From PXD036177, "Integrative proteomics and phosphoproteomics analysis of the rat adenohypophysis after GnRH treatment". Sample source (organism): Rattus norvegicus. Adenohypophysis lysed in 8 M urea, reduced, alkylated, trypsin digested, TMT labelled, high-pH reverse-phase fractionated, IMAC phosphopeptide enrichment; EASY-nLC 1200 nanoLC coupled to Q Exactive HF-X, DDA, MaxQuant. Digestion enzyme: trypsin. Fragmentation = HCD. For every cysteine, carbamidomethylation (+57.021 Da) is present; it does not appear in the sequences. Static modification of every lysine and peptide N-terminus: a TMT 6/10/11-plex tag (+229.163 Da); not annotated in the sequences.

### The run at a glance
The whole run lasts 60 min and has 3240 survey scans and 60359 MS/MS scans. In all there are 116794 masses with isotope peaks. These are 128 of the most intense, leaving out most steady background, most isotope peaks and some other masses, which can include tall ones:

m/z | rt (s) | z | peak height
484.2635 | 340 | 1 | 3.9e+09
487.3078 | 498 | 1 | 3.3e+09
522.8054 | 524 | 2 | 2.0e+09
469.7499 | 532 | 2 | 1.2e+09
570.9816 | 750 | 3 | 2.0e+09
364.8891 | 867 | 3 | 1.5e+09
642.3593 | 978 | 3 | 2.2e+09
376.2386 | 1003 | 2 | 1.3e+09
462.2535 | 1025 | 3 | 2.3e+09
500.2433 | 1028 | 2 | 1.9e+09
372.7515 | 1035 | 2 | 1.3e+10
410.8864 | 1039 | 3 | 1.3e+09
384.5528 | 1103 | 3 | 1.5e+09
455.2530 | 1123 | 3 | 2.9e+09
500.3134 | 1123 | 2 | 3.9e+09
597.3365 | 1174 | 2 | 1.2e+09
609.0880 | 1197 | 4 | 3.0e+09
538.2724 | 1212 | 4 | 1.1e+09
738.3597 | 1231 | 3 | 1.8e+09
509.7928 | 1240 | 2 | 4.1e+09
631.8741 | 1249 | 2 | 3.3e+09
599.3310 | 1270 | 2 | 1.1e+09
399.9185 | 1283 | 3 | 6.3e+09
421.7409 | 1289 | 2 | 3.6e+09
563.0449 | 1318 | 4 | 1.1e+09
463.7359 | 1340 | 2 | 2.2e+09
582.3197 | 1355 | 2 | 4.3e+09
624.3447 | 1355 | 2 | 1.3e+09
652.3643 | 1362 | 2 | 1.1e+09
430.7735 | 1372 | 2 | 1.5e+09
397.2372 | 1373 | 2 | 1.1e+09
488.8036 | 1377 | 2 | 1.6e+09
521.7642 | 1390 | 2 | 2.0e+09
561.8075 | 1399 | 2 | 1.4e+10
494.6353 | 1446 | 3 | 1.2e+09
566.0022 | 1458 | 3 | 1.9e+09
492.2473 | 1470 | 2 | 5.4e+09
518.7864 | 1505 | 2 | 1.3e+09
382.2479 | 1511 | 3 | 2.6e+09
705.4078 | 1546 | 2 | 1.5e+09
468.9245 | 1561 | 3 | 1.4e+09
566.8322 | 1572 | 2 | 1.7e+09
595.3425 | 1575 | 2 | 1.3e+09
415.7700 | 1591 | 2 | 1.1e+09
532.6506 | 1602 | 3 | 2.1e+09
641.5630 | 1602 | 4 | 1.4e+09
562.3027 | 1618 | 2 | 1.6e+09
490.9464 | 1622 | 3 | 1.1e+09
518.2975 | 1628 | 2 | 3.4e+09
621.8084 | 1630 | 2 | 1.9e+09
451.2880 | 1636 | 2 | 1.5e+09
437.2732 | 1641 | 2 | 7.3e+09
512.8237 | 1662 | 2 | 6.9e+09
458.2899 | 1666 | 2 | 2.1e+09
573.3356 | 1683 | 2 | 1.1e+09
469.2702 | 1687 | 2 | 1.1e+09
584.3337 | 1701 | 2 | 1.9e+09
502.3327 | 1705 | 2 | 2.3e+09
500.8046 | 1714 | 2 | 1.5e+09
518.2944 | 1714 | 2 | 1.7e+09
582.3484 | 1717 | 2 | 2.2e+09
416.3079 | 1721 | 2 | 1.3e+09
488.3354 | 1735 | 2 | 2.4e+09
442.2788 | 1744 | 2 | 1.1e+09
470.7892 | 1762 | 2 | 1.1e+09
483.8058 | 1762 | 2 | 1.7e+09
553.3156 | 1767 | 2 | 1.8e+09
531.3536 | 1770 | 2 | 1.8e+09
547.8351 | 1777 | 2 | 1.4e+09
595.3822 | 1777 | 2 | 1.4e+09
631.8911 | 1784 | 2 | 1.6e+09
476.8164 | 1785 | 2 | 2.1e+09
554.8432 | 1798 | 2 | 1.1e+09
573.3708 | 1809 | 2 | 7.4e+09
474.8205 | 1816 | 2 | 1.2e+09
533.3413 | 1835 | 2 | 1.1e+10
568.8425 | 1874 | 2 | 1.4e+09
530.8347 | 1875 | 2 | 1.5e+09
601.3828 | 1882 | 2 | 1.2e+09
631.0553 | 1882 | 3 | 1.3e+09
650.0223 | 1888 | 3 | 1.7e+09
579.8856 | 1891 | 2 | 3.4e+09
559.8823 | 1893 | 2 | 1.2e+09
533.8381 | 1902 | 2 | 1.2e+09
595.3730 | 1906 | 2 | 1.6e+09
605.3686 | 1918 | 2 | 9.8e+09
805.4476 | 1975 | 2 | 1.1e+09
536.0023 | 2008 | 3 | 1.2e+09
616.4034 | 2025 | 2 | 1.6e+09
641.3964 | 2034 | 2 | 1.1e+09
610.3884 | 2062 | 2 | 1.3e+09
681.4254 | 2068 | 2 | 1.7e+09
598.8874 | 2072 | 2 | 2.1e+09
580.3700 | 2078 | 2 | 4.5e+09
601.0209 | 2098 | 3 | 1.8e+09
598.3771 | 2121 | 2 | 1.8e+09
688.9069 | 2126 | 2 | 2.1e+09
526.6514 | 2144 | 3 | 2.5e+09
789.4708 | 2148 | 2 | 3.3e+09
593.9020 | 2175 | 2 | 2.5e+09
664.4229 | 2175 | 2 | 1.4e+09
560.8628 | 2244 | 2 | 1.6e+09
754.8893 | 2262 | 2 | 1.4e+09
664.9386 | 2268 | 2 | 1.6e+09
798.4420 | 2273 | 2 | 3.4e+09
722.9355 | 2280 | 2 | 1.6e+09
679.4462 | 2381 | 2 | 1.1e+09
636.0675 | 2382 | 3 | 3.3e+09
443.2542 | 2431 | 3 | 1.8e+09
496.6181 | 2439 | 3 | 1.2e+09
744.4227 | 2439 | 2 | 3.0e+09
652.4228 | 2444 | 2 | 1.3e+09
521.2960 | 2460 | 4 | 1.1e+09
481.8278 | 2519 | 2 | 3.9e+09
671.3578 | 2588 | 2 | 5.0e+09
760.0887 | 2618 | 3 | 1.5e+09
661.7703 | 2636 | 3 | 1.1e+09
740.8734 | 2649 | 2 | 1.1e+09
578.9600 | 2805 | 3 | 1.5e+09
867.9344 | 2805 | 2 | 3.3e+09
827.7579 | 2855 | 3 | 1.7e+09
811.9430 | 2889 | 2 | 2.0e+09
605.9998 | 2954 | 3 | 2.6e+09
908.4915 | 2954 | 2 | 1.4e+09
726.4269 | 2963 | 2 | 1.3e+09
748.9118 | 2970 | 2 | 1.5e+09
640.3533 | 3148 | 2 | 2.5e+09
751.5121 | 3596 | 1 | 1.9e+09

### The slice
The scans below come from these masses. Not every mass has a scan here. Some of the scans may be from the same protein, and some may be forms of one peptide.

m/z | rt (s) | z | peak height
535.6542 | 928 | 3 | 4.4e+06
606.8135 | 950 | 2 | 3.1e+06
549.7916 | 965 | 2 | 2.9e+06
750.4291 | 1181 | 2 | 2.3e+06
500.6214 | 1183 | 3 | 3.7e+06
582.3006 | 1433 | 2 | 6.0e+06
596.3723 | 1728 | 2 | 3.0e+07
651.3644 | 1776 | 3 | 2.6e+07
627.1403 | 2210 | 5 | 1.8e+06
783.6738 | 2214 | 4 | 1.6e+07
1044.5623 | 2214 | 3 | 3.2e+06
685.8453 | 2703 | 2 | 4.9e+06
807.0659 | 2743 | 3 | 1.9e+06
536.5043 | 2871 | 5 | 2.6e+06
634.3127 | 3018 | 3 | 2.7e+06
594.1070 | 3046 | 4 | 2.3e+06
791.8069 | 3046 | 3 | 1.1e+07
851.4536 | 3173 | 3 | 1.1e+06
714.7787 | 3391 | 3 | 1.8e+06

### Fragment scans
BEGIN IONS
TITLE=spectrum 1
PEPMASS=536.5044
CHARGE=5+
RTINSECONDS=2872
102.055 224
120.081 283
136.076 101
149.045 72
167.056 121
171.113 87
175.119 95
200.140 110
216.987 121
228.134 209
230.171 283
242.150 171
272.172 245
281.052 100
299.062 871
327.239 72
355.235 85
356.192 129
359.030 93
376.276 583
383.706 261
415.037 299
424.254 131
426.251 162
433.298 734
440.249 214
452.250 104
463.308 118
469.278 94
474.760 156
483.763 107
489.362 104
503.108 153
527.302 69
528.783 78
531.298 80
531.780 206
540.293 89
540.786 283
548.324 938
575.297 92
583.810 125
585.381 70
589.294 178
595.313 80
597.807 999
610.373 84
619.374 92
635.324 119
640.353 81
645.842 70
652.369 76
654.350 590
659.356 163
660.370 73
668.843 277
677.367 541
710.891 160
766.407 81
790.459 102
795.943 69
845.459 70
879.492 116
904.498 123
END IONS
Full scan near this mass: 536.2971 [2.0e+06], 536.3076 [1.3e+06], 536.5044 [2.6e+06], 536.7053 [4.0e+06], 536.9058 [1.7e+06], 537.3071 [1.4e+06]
Fragment ions:
376.276  y1
433.298  y2
548.324  y3
677.367  y4
790.459  y5
904.498  y6
424.254  b2
652.369  b4
766.407  b5
383.706  b5(2+)
879.492  b6
440.249  b6(2+)
483.763  b7(2+)
540.786  b8(2+)
597.807  b9(2+)
654.350  b10(2+)
710.891  b11(2+)
795.943  b13(2+)
531.298  y3-17
659.356  y4-18
474.760  b7-18(2+)
531.780  b8-18(2+)
589.294  b9-17(2+)
645.842  b10-17(2+)
171.113  internal IG
200.140  internal NI-28
228.134  internal NI
242.150  internal IGA
355.235  internal LIGA
356.192  internal GAIN
102.055  Imm-E
230.171  cleaved tag
Best candidate: GHLDNISNNLLIGAINIEN(deam)GK (confidence 99%)

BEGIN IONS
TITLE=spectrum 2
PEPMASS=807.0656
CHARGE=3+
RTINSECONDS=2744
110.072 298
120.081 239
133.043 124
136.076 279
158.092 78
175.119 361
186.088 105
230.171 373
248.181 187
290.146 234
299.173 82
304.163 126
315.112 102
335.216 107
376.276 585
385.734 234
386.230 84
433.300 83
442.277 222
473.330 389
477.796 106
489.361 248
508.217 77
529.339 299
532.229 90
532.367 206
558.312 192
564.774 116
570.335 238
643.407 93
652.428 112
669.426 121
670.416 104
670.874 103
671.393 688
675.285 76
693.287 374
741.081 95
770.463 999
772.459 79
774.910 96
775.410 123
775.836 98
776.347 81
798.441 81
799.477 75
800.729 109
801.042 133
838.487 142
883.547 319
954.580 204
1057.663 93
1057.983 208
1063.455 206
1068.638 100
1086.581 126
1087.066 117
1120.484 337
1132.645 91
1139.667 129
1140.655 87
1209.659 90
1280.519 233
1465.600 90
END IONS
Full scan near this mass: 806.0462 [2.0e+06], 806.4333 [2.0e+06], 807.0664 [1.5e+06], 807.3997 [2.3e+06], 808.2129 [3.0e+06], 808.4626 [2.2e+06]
Fragment ions:
175.119  y1
290.146  y2
508.217  y3
693.287  y5
1063.455  y8
532.229  y8(2+)
1120.484  y9
1280.519  y10
1465.600  y12
558.312  b4
671.393  b5
770.463  b6
883.547  b7
954.580  b8
1068.638  b9
1139.667  b10
158.092  y1-17
675.285  y5-18
299.173  internal LAN
315.112  internal CGP
133.043  Imm-C(cam)
230.171  cleaved tag
Best candidate: DVGGIVLANACGPCIGQW(diox)DR (confidence 90%)

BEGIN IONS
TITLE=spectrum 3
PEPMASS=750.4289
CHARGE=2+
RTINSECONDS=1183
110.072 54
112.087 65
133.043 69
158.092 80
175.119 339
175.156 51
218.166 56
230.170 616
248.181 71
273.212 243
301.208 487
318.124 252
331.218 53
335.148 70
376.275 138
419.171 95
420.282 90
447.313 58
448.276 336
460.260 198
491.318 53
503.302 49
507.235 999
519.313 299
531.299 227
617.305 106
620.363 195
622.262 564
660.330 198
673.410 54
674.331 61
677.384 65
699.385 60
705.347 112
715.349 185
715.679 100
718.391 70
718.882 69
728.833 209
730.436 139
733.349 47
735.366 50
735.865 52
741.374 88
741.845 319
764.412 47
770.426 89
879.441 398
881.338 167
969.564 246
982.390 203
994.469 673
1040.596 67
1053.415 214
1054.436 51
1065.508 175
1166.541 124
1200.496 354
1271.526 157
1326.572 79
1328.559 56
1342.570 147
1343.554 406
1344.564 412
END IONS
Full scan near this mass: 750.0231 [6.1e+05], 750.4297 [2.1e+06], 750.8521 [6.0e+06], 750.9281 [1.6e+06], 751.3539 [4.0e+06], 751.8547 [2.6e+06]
Fragment ions:
376.275  y1
447.313  y2
673.410  y4
730.436  y5
969.564  y8
1040.596  y9
331.218  b1
460.260  b2
531.299  b3
699.385  b5
770.426  b6
503.302  a3
230.170  cleaved tag
Best candidate: TEAPAAGPEAK (confidence 90%)

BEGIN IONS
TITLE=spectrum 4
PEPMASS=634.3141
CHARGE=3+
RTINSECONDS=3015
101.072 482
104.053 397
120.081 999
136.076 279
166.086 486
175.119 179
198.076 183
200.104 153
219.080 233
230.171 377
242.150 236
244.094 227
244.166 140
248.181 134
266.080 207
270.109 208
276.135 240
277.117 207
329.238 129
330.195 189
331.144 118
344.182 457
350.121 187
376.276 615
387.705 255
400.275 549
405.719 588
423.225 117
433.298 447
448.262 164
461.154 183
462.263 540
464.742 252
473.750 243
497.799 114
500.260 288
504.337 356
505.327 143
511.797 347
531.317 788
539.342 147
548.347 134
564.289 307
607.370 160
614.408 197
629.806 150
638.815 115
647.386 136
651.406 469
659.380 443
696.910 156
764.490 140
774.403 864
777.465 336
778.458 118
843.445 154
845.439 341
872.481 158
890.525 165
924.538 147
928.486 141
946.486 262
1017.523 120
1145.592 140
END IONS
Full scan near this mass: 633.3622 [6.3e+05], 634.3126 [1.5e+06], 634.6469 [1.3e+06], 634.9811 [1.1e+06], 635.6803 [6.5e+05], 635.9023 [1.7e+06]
Fragment ions:
166.086  y1
329.238  b1
400.275  b2
531.317  b3
659.380  b4
774.403  b5
845.439  b6
946.486  b7
1017.523  b8
1145.592  b9
276.135  y2-18
277.117  y2-17
331.144  internal AMQ
350.121  internal MAM(ox)
101.072  Imm-Q
104.053  Imm-M
120.081  Imm-F
230.171  cleaved tag
Best candidate: VAMQDATAQMAM(ox)LQF (confidence 85%); VAMQDATAQM(ox)AMLQF (confidence 15%)
The fragments leave the site open.

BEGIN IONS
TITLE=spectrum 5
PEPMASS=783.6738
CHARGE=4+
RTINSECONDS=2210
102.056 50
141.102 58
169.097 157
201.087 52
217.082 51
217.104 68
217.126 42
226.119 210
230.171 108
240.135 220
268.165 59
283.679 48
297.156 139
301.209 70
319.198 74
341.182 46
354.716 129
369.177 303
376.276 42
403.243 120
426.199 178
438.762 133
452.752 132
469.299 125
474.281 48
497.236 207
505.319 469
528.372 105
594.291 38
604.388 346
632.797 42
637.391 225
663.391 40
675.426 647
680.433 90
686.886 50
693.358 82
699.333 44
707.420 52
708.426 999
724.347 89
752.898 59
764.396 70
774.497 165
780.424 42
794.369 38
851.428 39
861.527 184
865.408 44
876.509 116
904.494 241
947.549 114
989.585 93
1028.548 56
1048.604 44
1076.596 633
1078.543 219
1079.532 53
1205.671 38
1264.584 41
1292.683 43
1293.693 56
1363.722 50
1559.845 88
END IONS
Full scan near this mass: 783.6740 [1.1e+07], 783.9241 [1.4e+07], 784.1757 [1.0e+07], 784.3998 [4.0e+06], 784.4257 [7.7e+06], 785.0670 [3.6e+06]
Fragment ions:
505.319  y2
604.388  y3
675.426  y4
774.497  y5
861.527  y6
989.585  y7
1205.671  y9
1292.683  y10
1363.722  y11
1559.845  y13
780.424  y13(2+)
1028.548  y18(2+)
301.209  b1
469.299  b3
637.391  b5
708.426  b6
876.509  b8
947.549  b9
1076.596  b10
680.433  a6
1048.604  a10
141.102  internal PA-28
169.097  internal PA
201.087  internal AE
217.082  internal SE
226.119  internal PQ
240.135  internal APA
268.165  internal APV
297.156  internal PQA
369.177  internal PAAE
426.199  internal AEPQ
497.236  internal PQAEA
528.372  internal AVK
594.291  internal PAAEPQ
102.056  Imm-E
230.171  cleaved tag
1293.693  y10+i
Best candidate: APAPAAPAAEPQAEAPVASSEQSVAVKE (confidence 99%)

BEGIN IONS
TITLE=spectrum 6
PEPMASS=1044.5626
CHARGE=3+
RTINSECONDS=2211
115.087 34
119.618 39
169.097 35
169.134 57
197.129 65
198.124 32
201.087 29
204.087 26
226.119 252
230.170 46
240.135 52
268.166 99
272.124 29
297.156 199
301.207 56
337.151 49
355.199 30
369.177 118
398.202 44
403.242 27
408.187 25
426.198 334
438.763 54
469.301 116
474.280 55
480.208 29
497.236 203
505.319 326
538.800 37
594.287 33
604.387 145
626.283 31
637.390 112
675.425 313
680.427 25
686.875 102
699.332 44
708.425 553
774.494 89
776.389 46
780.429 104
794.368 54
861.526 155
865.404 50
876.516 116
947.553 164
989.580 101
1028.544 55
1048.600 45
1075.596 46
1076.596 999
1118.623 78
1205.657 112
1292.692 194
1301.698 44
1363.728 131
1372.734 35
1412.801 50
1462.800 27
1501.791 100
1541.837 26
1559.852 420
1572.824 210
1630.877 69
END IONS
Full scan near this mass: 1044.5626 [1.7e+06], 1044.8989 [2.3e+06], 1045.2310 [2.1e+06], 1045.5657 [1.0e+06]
Same neutral mass as scan 5, at another charge and at about the same time. The peaks in common include scan 5's y6, y7, y9, y10, y11, y13, y13(2+) and y18(2+).
Fragment ions:
505.319  y2
604.387  y3
675.425  y4
774.494  y5
861.526  y6
989.580  y7
1118.623  y8
1205.657  y9
1292.692  y10
1363.728  y11
1462.800  y12
1559.852  y13
780.429  y13(2+)
1630.877  y14
1028.544  y18(2+)
301.207  b1
469.301  b3
637.390  b5
708.425  b6
876.516  b8
947.553  b9
1076.596  b10
1301.698  b12
1372.734  b13
1501.791  b14
1572.824  b15
1541.837  y13-18
680.427  a6
1048.600  a10
169.097  internal PA
169.134  internal PV-28
197.129  internal PV
198.124  internal PQ-28
201.087  internal AE
226.119  internal PQ
240.135  internal APA
268.166  internal APV
272.124  internal AAE
297.156  internal PQA
355.199  internal PVAS
369.177  internal PAAE
426.198  internal AEPQ
497.236  internal PQAEA
594.287  internal PAAEPQ
230.170  cleaved tag
Best candidate: APAPAAPAAEPQAEAPVASSEQSVAVKE (confidence 99%)

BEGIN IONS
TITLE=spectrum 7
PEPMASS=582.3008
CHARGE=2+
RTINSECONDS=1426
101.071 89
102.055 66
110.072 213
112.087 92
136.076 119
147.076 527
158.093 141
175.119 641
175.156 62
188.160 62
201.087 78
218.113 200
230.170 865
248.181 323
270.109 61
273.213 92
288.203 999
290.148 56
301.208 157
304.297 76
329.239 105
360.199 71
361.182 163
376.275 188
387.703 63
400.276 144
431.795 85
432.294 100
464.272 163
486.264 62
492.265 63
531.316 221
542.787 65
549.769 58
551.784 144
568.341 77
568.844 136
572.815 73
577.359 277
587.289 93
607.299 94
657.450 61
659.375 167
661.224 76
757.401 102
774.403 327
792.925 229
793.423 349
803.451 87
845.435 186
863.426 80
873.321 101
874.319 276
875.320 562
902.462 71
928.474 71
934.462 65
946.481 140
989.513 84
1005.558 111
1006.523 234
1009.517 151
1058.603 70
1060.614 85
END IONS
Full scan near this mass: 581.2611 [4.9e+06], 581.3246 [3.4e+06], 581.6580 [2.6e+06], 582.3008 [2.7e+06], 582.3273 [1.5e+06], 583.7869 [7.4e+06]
Compared with scan 4, the neutral mass is about 737.33 Da lighter. The peaks in common include that scan's b1, b2, b3, b4, b5, b6 and b7.
Fragment ions:
147.076  y1
218.113  y2
329.239  b1
400.276  b2
531.316  b3
659.375  b4
774.403  b5
845.435  b6
946.481  b7
201.087  y2-17
928.474  b7-18
101.071  Imm-Q
230.170  cleaved tag
Best candidate: VAMQDATAQ (confidence 99%)

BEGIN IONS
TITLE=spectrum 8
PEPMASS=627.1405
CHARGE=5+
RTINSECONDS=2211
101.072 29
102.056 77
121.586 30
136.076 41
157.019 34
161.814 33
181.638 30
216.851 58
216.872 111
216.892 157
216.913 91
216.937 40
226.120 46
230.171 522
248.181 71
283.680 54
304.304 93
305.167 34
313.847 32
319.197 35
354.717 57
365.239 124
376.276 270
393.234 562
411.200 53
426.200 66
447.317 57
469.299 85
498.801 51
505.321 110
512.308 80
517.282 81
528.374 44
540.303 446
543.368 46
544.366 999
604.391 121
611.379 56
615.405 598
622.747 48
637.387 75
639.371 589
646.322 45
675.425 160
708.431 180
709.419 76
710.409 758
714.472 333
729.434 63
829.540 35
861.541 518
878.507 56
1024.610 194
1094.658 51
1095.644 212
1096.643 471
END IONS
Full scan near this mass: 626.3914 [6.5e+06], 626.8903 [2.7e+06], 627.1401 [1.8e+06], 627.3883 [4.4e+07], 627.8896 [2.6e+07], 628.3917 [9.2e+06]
The same neutral mass as scan 5, at another charge and at about the same time. The peaks in common include scan 5's b3, b5, b6, y2, y3, y4 and y6.
Fragment ions:
505.321  y2
604.391  y3
675.425  y4
861.541  y6
469.299  b3
637.387  b5
708.431  b6
101.072  Imm-Q
102.056  Imm-E
230.171  cleaved tag
Best candidate: APAPAAPAAEPQAEAPVASSEQSVAVKE (confidence 90%)
Likely interfering peptide: YFVAPAK, 2+, precursor 627.39. Ions: y1 376.276, y2 447.317, b2 540.303, y3 544.366, y4 615.405, b3 639.371, b4 710.409, y5 714.472, b6 878.507

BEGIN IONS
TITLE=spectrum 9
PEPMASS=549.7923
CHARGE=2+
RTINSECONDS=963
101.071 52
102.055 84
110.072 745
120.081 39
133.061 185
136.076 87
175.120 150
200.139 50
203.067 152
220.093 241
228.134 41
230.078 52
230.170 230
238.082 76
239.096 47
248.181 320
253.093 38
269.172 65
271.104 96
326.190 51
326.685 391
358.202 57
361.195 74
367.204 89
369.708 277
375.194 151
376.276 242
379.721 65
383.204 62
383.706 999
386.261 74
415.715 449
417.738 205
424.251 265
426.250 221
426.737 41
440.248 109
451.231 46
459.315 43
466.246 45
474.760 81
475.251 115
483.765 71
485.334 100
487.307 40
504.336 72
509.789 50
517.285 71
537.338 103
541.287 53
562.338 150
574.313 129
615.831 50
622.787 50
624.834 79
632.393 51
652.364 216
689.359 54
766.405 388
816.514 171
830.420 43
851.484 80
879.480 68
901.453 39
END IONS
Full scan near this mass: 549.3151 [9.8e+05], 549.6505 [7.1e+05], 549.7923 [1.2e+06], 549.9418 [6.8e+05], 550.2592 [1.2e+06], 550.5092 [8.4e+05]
Against scan 1, the neutral mass is about 1579.92 Da lighter. The peaks in common include scan 1's b2, b4, b5, b5(2+), b6(2+) and b7(2+).
Fragment ions:
133.061  y1
220.093  y2
424.251  b2
537.338  b3
652.364  b4
326.685  b4(2+)
766.405  b5
383.706  b5(2+)
440.248  b6(2+)
483.765  b7(2+)
203.067  y2-17
375.194  b5-17(2+)
474.760  b7-18(2+)
475.251  b7-17(2+)
200.139  internal NI-28
228.134  internal NI
230.078  internal DN
110.072  Imm-H
230.170  cleaved tag
Best candidate: GHLDNISN (confidence 98%)

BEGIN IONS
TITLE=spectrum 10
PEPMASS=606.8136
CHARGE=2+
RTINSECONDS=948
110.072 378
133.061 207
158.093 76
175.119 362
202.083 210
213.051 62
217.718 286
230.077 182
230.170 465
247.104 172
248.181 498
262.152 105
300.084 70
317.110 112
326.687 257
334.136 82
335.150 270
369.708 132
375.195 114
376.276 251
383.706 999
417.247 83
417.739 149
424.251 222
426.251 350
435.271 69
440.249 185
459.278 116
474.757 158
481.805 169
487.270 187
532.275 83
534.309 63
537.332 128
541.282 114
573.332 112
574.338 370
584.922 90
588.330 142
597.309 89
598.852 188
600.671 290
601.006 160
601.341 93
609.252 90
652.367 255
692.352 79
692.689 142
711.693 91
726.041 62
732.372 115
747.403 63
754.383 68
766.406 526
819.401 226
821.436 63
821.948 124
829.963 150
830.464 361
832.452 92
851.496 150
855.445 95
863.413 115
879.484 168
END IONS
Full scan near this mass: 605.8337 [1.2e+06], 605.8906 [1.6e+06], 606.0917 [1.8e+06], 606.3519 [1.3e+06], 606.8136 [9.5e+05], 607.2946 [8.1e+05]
Compared with scan 9, this peptide measures about 114.04 Da heavier. The peaks in common include that scan's b2, b3, b4, b4(2+), b5, b5(2+), b6(2+) and y1. Moved by the same mass: scan 9's y2 to 334.136 (y3 here).
Fragment ions:
133.061  y1
247.104  y2
334.136  y3
424.251  b2
537.332  b3
652.367  b4
326.687  b4(2+)
766.406  b5
383.706  b5(2+)
879.484  b6
440.249  b6(2+)
230.077  y2-17
317.110  y3-17
375.195  b5-17(2+)
474.757  b7-18(2+)
532.275  b8-17(2+)
851.496  a6
110.072  Imm-H
230.170  cleaved tag
Best candidate: GHLDNISNN (confidence 99%)

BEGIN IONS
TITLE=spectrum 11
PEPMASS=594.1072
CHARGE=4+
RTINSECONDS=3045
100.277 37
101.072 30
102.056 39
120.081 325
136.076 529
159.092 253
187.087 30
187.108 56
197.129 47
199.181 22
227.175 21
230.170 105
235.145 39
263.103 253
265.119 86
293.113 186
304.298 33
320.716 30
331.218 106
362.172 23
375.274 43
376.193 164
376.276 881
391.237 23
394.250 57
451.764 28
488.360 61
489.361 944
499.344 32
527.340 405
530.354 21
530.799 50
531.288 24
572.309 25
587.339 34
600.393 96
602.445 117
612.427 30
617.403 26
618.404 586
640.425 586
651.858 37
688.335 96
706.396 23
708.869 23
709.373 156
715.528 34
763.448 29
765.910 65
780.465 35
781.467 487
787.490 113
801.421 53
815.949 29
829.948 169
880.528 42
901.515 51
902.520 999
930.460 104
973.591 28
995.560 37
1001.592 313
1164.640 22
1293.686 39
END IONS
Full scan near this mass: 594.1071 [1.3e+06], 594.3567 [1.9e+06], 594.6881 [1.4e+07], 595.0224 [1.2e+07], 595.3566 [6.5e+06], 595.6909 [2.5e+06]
Fragment ions:
376.276  y1
489.361  y2
602.445  y3
715.528  y4
530.799  b5(2+)
587.339  b6(2+)
651.858  b7(2+)
709.373  b8(2+)
765.910  b9(2+)
829.948  b10(2+)
101.072  Imm-Q
102.056  Imm-E
159.092  Imm-W
230.170  cleaved tag
Best candidate: WDGKDLEDLQILIK (confidence 99%)

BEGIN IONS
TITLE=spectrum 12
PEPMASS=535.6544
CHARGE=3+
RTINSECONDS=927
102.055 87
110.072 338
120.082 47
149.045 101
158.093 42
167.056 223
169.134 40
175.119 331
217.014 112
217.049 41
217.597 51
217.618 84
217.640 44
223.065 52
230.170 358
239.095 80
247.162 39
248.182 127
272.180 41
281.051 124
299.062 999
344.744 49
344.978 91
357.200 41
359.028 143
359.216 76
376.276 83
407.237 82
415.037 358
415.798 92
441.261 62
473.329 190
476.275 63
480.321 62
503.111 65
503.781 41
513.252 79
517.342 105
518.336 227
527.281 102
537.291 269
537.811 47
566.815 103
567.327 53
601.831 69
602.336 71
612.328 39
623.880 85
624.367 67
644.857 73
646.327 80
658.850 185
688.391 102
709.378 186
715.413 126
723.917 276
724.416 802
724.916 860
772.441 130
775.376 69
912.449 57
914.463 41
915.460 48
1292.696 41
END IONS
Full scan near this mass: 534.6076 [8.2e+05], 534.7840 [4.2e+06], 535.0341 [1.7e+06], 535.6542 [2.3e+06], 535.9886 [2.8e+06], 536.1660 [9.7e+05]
Fragment ions:
376.276  y1
473.329  y2
415.798  y3(2+)
480.321  y4(2+)
623.880  y7(2+)
359.216  b1
646.327  b4
775.376  b5
566.815  b6(2+)
102.055  Imm-E
230.170  cleaved tag
Best candidate: ESAEEKPK (confidence 90%)

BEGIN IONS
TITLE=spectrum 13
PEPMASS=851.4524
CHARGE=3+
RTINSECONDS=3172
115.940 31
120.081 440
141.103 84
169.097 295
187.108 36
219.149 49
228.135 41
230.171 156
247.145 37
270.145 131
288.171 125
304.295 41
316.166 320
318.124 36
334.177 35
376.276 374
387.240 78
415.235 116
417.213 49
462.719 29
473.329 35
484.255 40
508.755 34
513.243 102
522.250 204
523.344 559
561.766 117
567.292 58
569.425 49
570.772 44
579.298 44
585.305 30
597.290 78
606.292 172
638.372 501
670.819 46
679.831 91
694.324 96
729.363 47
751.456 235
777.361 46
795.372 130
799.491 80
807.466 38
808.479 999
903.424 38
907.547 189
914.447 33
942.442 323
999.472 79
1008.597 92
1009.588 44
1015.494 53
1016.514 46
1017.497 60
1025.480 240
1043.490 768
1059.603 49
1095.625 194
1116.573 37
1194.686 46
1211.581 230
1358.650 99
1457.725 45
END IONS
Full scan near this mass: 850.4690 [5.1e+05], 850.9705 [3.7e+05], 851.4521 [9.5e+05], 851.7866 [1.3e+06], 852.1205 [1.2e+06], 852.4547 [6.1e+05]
Fragment ions:
376.276  y1
523.344  y2
638.372  y3
751.456  y4
808.479  y5
907.547  y6
1008.597  y7
1095.625  y8
1194.686  y9
579.298  b3
694.324  b4
795.372  b5
942.442  b6
1043.490  b7
1211.581  b9
1358.650  b10
1457.725  b11
777.361  b5-18
1025.480  b7-18
914.447  a6
1015.494  a7
141.103  internal PA-28
169.097  internal PA
187.108  internal VS
219.149  internal FV-28
247.145  internal FV
270.145  internal TPA
316.166  internal PAF
334.177  internal FVS
415.235  internal PAFV
417.213  internal FTPA
120.081  Imm-F
230.171  cleaved tag
Best candidate: YADDTFTPAFVSTVGIDFK (confidence 99%)

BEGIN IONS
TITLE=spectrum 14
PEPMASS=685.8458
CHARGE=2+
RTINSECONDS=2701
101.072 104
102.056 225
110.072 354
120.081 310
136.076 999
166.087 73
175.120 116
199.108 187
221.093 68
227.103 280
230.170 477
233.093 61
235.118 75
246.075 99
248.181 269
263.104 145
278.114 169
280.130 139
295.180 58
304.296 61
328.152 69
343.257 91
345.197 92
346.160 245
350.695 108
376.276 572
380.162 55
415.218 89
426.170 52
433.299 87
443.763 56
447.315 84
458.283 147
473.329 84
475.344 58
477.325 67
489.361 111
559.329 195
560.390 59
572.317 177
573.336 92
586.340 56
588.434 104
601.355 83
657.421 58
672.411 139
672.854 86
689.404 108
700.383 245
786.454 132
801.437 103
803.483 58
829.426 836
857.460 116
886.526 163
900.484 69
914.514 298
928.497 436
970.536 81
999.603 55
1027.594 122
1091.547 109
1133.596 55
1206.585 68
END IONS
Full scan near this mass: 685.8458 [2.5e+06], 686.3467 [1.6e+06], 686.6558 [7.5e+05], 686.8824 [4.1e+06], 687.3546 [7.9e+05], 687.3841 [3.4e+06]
Fragment ions:
166.087  y1
280.130  y2
345.197  b1
458.283  b2
572.317  b3
700.383  b4
829.426  b5
928.497  b6
1091.547  b7
263.104  y2-17
426.170  y3-17
101.072  Imm-Q
102.056  Imm-E
120.081  Imm-F
136.076  Imm-Y
230.170  cleaved tag
Best candidate: DINQEVYNF (confidence 99%)

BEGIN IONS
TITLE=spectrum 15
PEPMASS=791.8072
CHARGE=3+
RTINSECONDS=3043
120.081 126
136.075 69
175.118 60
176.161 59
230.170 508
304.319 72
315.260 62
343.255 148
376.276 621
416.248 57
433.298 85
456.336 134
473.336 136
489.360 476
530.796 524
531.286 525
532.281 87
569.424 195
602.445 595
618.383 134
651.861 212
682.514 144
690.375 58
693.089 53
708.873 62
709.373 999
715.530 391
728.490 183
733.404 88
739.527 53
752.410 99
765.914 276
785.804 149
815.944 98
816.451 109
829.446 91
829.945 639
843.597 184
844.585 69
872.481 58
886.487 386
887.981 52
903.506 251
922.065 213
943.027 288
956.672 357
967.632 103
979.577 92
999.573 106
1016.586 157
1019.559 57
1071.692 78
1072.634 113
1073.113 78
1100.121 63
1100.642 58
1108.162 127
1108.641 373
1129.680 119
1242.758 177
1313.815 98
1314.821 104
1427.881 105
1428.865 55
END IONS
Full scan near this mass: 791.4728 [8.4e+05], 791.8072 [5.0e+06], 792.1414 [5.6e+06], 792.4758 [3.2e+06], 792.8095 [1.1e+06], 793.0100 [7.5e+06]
The same neutral mass as scan 11, in a different charge state and at about the same time. Shared peaks include scan 11's b7(2+), b8(2+), b9(2+), b10(2+), y1, y2, y3 and y4.
Fragment ions:
376.276  y1
489.360  y2
602.445  y3
715.530  y4
843.597  y5
956.672  y6
1071.692  y7
1313.815  y9
1428.865  y10
922.065  y12(2+)
979.577  y13(2+)
416.248  b1
530.796  b5(2+)
651.861  b7(2+)
709.373  b8(2+)
765.914  b9(2+)
829.945  b10(2+)
886.487  b11(2+)
943.027  b12(2+)
999.573  b13(2+)
785.804  p-18(3+)
230.170  cleaved tag
1314.821  y9+i
Best candidate: WDGKDLEDLQILIK (confidence 99%)

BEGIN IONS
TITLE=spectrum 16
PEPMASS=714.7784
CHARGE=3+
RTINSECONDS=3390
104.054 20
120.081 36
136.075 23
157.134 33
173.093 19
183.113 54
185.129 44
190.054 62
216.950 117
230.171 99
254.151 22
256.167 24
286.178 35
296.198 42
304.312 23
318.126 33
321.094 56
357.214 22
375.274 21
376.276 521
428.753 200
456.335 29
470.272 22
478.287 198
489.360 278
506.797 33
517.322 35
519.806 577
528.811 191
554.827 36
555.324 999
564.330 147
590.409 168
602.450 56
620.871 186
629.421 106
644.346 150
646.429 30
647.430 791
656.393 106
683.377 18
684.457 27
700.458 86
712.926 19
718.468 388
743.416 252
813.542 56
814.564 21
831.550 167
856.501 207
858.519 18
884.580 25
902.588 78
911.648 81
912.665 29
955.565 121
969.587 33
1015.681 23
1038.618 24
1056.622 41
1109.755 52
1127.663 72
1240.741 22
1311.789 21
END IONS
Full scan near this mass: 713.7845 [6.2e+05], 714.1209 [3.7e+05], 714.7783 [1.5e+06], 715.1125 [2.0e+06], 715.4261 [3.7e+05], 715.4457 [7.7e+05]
Fragment ions:
376.276  y1
489.360  y2
590.409  y3
647.430  y4
718.468  y5
831.550  y6
902.588  y7
1015.681  y8
700.458  y12(2+)
517.322  b3
743.416  b5
856.501  b6
955.565  b7
1056.622  b8
1127.663  b9
1240.741  b10
1311.789  b11
629.421  y4-18
813.542  y6-18
884.580  y7-18
1038.618  b8-18
157.134  internal AL-28
173.093  internal TA
185.129  internal AL
256.167  internal ALA
286.178  internal TAL
357.214  internal TALA
230.171  cleaved tag
Best candidate: VTSPEIVTALAIAGTLK (confidence 99%)

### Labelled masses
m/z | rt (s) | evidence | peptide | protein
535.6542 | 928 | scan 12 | ESAEEKPK | Basp1
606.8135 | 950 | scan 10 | GHLDNISNN | Aco2
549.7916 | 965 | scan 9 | GHLDNISN | Aco2
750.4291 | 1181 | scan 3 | TEAPAAGPEAK | Basp1
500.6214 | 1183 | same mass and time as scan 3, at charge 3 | TEAPAAGPEAK | Basp1
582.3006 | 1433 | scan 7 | VAMQDATAQ | Aco2
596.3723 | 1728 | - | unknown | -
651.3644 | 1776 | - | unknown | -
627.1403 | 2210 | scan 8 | APAPAAPAAEPQAEAPVASSEQSVAVKE | Basp1
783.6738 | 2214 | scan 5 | APAPAAPAAEPQAEAPVASSEQSVAVKE | Basp1
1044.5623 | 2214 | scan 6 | APAPAAPAAEPQAEAPVASSEQSVAVKE | Basp1
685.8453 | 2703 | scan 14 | DINQEVYNF | Aco2
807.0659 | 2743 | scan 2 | DVGGIVLANACGPCIGQW(diox)DR | Aco2
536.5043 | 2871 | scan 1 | GHLDNISNNLLIGAINIEN(deam)GK | Aco2
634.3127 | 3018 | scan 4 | VAMQDATAQMAM(ox)LQF (site uncertain) | Aco2
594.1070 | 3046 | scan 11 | WDGKDLEDLQILIK | Aco2
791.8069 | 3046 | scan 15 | WDGKDLEDLQILIK | Aco2
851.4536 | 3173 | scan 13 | YADDTFTPAFVSTVGIDFK | Rab3b
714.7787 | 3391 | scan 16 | VTSPEIVTALAIAGTLK | Aco2

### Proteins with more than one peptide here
- Scans 1, 2, 4, 7, 9, 10, 11, 14, 15 and 16: 9 peptides of Aconitate hydratase, mitochondrial (Aco2, Q9ER34). These scans cover residues 96-110, 145-153, 438-457, 490-506, 574-587 and 608-628 of its 780 residues.
- Scans 3, 5, 6, 8 and 12: 3 peptides of Brain acid soluble protein 1 (Basp1, Q05175). These scans cover residues 53-60, 147-157 and 193-220 of its 220 residues.